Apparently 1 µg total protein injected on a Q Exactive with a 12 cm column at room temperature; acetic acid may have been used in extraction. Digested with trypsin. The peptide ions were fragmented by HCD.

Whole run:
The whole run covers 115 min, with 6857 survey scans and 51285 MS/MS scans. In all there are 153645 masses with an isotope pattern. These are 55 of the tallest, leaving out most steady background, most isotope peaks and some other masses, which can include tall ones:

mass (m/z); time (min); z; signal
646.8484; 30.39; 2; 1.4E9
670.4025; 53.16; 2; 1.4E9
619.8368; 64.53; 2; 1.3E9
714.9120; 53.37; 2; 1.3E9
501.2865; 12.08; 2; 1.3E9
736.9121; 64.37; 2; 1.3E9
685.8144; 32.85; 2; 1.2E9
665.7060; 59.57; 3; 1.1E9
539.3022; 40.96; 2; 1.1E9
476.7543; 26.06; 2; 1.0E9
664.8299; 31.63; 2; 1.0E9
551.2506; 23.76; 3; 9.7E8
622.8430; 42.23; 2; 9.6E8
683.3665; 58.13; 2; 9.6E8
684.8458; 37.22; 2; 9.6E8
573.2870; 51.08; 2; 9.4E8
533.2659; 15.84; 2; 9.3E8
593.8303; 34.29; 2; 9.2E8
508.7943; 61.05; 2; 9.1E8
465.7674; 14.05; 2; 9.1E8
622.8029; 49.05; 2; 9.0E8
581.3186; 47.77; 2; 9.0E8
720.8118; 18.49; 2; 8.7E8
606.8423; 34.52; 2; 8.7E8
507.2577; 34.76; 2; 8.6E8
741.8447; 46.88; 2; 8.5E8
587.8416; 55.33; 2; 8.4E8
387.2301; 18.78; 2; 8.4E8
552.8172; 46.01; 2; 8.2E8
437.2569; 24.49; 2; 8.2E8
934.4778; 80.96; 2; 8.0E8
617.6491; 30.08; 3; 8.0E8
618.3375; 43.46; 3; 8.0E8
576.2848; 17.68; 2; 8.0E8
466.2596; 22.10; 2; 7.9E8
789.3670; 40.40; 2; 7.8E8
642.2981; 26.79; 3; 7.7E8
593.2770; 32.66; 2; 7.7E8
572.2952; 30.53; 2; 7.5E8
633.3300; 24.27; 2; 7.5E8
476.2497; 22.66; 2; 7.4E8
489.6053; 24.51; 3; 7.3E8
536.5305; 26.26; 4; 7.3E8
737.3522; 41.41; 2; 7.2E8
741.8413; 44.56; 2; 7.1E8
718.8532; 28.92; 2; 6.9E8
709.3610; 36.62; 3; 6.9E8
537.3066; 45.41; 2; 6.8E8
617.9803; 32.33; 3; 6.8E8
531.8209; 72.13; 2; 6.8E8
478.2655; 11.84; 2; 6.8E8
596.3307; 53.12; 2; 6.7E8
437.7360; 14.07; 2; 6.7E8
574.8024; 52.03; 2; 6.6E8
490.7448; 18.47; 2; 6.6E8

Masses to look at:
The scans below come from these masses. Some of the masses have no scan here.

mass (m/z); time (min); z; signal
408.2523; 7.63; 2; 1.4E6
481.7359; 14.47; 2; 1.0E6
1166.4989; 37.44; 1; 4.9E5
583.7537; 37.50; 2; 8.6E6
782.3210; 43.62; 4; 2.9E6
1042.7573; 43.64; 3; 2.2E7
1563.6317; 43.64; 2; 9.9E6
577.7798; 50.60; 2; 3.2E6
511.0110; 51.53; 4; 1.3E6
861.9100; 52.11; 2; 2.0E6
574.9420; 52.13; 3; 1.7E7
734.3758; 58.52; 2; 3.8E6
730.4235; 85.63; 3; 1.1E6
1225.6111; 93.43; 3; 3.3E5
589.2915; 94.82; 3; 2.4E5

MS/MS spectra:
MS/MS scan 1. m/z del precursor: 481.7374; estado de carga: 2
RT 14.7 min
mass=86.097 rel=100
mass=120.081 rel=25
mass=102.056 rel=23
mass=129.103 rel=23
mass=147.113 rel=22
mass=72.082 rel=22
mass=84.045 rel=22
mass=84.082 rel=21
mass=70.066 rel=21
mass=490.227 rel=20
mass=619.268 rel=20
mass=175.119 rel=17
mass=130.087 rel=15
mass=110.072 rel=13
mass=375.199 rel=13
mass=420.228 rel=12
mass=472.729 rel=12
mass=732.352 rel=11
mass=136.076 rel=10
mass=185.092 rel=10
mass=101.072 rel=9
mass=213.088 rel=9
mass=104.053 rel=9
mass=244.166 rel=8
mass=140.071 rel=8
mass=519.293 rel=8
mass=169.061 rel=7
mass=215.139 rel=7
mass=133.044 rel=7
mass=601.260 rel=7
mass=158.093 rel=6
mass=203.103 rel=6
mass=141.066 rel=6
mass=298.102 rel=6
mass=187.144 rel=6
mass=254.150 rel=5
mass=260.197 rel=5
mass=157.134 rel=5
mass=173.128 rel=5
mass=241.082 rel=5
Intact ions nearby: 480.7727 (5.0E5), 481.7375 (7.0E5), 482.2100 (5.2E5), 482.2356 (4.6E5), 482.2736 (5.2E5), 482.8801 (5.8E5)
Peaks accounted for:
mz,ion
147.113,y1 +K
260.197,y2 +I
420.228,y3 +C(cam)
519.293,y4 +V
129.103,y1-H2O
130.087,y1-NH3
169.061,b2-NH3
298.102,b3-NH3
101.072,a1
158.093,a2
472.729,precursor-H2O 2+
72.082,immonium V
84.045,immonium E-H2O
84.082,immonium K-NH3
86.097,immonium L/I
102.056,immonium E
133.044,immonium C(cam)
Best hit: QGEEVC(cam)IK
Conf.: firm
Apparently also in the isolation window: ETLEDAER (2+), giving y1 175.119, y3 375.199, y4 490.227, y5 619.268, y6 732.352

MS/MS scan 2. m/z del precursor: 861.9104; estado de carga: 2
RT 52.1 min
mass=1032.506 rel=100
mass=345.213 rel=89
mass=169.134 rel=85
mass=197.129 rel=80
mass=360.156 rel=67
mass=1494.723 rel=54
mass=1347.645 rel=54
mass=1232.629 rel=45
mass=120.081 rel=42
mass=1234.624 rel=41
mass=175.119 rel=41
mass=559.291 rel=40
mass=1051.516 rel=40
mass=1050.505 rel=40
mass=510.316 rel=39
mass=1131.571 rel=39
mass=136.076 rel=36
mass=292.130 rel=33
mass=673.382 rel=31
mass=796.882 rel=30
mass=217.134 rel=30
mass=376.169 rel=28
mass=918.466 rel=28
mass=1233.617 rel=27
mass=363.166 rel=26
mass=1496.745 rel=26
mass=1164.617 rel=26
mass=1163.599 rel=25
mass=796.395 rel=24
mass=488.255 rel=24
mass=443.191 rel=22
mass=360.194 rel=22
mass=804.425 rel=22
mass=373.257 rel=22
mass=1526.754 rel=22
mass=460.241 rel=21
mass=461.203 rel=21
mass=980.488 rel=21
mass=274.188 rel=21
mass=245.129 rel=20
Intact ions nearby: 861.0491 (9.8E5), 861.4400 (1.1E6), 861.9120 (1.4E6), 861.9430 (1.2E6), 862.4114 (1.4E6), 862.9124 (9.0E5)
Peaks accounted for:
mz,ion
175.119,y1 +R
274.188,y2 +V
373.257,y3 +V
510.316,y4 +H
673.382,y5 +Y
804.425,y6 +M
918.466,y7 +N
1032.506,y8 +N
1131.571,y9 +V
1232.629,y10 +T
1347.645,y11 +D
1494.723,y12 +F
796.395,y13 2+ +P
376.169,b3 +MPF
217.134,internal-PF-CO
245.129,internal-PF
360.156,internal-PFD
461.203,internal-PFDT
120.081,immonium F
136.076,immonium Y
Best hit: MPFDTVNNMYHVVR
Conf.: firm

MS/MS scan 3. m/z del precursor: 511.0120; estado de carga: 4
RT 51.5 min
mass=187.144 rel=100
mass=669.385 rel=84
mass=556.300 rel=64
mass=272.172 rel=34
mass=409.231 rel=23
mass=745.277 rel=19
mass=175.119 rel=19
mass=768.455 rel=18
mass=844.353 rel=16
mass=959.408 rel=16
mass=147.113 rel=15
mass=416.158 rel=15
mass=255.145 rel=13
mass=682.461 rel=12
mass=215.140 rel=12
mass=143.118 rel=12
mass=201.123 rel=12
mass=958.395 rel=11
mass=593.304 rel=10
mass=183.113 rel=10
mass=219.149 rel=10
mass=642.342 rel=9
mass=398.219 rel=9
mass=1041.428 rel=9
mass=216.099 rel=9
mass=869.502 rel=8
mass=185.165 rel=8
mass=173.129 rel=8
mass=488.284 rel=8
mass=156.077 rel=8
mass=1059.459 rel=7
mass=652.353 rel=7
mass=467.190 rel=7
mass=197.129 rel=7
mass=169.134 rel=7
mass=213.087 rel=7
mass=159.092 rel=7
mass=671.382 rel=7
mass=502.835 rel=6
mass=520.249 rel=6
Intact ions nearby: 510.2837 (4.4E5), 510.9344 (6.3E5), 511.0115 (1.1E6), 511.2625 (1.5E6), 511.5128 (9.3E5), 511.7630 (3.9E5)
Peaks accounted for:
mz,ion
175.119,y1 +R
272.172,y2 +P
409.231,y3 +H
556.300,y4 +F
669.385,y5 +I
768.455,y6 +V
869.502,y7 +T
215.140,b2 +TL
959.408,b8
255.145,y2-NH3
652.353,y5-NH3
197.129,b2-H2O
187.144,a2
173.129,internal-TV-CO
183.113,internal-TV-H2O
201.123,internal-TV
216.099,internal-NT
398.219,internal-IFH
416.158,internal-YDH
467.190,internal-DHVD
Best hit: TLYDHVDDVNTVIFHPR
Conf.: firm

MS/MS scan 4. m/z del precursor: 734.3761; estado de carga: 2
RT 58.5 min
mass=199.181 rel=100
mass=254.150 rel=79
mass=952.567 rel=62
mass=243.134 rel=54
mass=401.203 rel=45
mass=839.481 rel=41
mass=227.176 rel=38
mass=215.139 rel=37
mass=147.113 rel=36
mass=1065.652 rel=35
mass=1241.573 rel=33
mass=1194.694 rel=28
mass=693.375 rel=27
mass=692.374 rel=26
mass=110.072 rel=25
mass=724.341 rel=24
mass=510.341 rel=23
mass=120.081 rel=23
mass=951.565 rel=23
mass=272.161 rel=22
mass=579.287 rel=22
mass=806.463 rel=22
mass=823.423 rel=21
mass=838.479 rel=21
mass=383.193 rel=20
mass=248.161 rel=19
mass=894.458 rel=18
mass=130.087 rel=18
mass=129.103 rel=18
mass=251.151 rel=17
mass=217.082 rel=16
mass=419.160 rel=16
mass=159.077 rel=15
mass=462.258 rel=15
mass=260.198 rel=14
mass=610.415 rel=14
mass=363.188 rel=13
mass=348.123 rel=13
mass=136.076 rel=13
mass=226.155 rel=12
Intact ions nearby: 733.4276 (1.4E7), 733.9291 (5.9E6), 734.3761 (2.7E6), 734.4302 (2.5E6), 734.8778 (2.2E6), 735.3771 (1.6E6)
Peaks accounted for:
mz,ion
147.113,y1 +K
248.161,y2 +T
363.188,y3 +D
462.258,y4 +V
823.423,y7 +VFD
894.458,y8 +A
1241.573,y11 +TDM
227.176,b2 +II
129.103,y1-H2O
130.087,y1-NH3
199.181,a2
348.123,internal-TDM
419.160,internal-TDMA
120.081,immonium F
Best hit: IITDMAVFDVDTK
Conf.: firm
Apparently also in the isolation window: GTIEILNDVHLIK (2+), giving b2 159.077, y2 260.198, b3 272.161, b4 401.203, y4 510.341, y7 838.479, y8 951.565

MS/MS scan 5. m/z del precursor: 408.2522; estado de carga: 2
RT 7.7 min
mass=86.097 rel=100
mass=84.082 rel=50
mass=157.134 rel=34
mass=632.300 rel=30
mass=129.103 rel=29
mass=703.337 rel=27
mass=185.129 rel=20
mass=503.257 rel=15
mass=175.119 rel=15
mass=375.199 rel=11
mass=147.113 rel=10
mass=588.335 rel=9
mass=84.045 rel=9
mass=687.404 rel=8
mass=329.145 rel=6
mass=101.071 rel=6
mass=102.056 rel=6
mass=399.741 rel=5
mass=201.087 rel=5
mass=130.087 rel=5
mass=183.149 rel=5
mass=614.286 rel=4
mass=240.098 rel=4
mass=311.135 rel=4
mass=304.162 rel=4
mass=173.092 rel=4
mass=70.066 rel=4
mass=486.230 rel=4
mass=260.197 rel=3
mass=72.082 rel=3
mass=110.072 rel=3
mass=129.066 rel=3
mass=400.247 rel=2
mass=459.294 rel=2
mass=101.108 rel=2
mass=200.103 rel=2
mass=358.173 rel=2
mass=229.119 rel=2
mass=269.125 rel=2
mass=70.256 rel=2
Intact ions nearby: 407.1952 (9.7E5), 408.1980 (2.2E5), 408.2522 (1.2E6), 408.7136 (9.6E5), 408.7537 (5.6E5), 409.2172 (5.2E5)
Peaks accounted for:
mz,ion
147.113,y1 +K
260.197,y2 +I
459.294,y4 +AQ
588.335,y5 +E
687.404,y6 +V
129.103,y1-H2O
130.087,y1-NH3
101.108,a1
399.741,precursor-NH3 2+
311.135,internal-EAQ-H2O
329.145,internal-EAQ
72.082,immonium V
84.045,immonium E-H2O
84.082,immonium K-NH3
86.097,immonium L/I
101.071,immonium Q
102.056,immonium E
Best hit: KVEAQIK
Conf.: firm

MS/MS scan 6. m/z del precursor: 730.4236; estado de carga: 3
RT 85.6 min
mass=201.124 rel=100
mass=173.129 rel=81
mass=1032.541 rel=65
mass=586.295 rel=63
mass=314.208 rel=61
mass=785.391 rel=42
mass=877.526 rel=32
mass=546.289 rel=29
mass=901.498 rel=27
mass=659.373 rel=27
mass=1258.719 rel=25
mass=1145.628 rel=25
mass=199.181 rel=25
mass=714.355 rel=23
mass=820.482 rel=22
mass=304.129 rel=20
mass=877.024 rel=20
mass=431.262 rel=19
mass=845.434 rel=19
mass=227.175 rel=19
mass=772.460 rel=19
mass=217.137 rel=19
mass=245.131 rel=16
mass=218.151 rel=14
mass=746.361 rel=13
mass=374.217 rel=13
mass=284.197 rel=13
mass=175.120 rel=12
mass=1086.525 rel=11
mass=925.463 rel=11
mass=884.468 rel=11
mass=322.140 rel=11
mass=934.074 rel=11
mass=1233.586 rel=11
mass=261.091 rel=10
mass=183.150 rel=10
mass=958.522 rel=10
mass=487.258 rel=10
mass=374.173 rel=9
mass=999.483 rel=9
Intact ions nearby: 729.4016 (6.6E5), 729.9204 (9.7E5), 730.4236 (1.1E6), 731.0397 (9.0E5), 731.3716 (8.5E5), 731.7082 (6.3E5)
Peaks accounted for:
mz,ion
820.482,y14 2+
877.024,y15 2+ +L
322.140,b3 +ASY
304.129,b3-H2O
877.526,y15 2+ isotope
Best hit: ASYLLSLLRPVVMQELNLK with an M+2 precursor
Conf.: tentative
Competing matches: SLLRYALLLDIVQPTC(cam)RR with an M+2 precursor (speculative)

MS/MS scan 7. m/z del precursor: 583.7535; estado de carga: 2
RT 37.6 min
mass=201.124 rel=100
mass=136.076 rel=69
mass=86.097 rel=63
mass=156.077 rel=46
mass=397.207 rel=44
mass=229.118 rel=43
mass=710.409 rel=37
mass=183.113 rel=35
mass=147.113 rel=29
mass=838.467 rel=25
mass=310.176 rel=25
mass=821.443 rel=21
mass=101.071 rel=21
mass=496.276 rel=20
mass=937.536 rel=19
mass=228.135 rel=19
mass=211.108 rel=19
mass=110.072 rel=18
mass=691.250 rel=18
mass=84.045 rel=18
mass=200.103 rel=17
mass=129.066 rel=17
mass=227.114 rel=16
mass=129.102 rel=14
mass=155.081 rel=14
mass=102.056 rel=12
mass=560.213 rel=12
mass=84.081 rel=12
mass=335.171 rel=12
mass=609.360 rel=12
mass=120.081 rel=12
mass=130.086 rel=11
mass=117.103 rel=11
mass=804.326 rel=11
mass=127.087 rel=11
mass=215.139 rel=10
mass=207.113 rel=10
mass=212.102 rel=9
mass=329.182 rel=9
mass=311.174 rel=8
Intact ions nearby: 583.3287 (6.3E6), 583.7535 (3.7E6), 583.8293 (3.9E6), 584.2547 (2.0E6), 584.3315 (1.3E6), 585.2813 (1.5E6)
Peaks accounted for:
mz,ion
156.077,y1 +H
227.114,y2 +A
560.213,y5 +SDM
691.250,y6 +M
129.066,b2 +AG
200.103,b3 +A
101.071,a2
86.097,immonium L/I
110.072,immonium H
136.076,immonium Y
Best hit: AGAYLMSDMAH
Conf.: firm

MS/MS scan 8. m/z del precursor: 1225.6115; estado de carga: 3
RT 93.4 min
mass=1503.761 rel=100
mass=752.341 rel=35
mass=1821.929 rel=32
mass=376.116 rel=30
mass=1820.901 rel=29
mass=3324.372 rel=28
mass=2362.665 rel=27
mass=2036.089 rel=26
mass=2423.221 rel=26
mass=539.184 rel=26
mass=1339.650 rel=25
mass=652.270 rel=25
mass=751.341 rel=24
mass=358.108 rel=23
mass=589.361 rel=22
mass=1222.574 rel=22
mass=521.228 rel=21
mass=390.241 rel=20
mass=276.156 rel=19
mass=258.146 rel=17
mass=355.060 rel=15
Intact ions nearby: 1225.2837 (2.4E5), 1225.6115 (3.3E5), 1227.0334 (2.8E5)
Peaks accounted for:
mz,ion
390.241,y4
1820.901,y17
1339.650,b13
Best hit: VVQWLGEQAEAAGVEVWPEIAASEVLYNEDGSVK with an M+2 precursor
Conf.: tentative

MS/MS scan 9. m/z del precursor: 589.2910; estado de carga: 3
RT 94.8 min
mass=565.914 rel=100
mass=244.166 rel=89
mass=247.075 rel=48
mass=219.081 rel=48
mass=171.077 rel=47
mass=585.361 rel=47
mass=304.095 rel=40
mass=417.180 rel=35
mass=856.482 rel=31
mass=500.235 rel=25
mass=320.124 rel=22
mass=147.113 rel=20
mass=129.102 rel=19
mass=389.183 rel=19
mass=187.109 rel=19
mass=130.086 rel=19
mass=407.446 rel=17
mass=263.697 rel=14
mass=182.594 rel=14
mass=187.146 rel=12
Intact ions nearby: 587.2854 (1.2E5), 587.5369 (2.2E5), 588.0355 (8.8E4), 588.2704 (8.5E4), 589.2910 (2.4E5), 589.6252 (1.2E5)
Peaks accounted for:
mz,ion
147.113,y1 +K
244.166,y2 +P
585.361,y5 +IDI
856.482,y8 +GDV
247.075,b2 +DM
304.095,b3 +G
417.180,b4 +L
129.102,y1-H2O
130.086,y1-NH3
219.081,a2
389.183,a4
320.124,internal-FGD
Best hit: DMGLMDVFGDVIDIPK with an M+1 precursor
Conf.: good

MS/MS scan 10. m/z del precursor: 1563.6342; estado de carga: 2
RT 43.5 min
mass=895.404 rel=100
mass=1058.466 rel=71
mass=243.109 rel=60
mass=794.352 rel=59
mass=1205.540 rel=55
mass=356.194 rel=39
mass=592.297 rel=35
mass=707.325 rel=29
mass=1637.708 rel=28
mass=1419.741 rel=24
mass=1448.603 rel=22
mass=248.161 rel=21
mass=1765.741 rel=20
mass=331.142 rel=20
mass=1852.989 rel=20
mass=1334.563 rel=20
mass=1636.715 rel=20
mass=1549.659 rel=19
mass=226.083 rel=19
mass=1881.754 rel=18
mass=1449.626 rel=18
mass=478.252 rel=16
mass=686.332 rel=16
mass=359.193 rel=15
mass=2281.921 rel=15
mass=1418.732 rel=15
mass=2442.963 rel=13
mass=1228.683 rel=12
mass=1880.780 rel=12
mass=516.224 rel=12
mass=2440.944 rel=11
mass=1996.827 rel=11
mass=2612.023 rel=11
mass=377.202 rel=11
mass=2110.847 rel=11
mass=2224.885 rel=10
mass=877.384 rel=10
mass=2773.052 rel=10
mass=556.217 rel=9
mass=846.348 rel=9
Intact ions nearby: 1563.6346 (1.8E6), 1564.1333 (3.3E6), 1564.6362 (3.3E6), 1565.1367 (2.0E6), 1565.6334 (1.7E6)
Peaks accounted for:
mz,ion
248.161,y2 +TK
377.202,y3 +E
478.252,y4 +T
592.297,y5 +N
707.325,y6 +D
794.352,y7 +S
895.404,y8 +T
1058.466,y9 +Y
1205.540,y10 +F
1334.563,y11 +E
1448.603,y12 +N
1549.659,y13 +T
1636.715,y14 +S
1765.741,y15 +E
1880.780,y16 +D
2440.944,y21
243.109,b2 +NQ
356.194,b3 +L
516.224,b4 +C(cam)
686.332,b6 +GL
846.348,b7 +C(cam)
359.193,y3-H2O
877.384,y8-H2O
226.083,b2-NH3
556.217,b5-NH3
331.142,internal-LC(cam)G
1637.708,y14 isotope
Best hit: NQLC(cam)GLC(cam)GNNDDESTNEFYTSDNTETK
Conf.: firm

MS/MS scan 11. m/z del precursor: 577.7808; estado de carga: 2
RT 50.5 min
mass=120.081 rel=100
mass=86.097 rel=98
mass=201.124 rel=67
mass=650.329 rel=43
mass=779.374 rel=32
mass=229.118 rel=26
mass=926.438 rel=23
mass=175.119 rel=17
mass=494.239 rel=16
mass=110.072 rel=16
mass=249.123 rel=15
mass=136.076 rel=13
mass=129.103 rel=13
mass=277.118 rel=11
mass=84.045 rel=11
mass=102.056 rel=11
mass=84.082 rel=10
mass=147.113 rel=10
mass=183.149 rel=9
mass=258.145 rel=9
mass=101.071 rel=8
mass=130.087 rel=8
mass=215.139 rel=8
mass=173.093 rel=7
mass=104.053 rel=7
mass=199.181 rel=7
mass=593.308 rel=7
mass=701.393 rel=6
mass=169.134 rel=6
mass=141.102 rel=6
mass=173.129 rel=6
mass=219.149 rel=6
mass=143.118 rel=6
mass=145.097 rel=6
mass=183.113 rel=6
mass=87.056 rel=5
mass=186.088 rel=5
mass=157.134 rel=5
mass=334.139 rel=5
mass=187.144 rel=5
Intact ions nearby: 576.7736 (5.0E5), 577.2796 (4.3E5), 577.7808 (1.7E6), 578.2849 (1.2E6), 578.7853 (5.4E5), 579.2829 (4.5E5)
Peaks accounted for:
mz,ion
175.119,y1 +R
494.239,y4 +SMT
593.308,y5 +V
650.329,y6 +G
779.374,y7 +E
926.438,y8 +F
229.118,b2 +DL
201.124,a2
249.123,internal-FE-CO
277.118,internal-FE
334.139,internal-FEG
84.045,immonium E-H2O
86.097,immonium L/I
102.056,immonium E
104.053,immonium M
120.081,immonium F
Best hit: DLFEGVSMTR
Conf.: firm

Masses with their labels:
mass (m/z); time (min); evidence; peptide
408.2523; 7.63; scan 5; KVEAQIK
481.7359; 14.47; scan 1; QGEEVC(cam)IK
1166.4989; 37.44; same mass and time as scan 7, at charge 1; AGAYLMSDMAH
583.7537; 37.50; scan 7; AGAYLMSDMAH
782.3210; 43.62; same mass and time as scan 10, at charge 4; NQLC(cam)GLC(cam)GNNDDESTNEFYTSDNTETK
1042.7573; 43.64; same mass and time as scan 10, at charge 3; NQLC(cam)GLC(cam)GNNDDESTNEFYTSDNTETK
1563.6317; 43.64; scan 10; NQLC(cam)GLC(cam)GNNDDESTNEFYTSDNTETK
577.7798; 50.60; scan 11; DLFEGVSMTR
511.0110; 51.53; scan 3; TLYDHVDDVNTVIFHPR
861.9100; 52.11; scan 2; MPFDTVNNMYHVVR
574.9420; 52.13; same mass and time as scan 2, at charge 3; MPFDTVNNMYHVVR
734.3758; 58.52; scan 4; IITDMAVFDVDTK
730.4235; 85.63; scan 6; ASYLLSLLRPVVMQELNLK with an M+2 precursor (only a guess)
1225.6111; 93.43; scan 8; VVQWLGEQAEAAGVEVWPEIAASEVLYNEDGSVK with an M+2 precursor (uncertain)
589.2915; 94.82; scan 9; DMGLMDVFGDVIDIPK with an M+1 precursor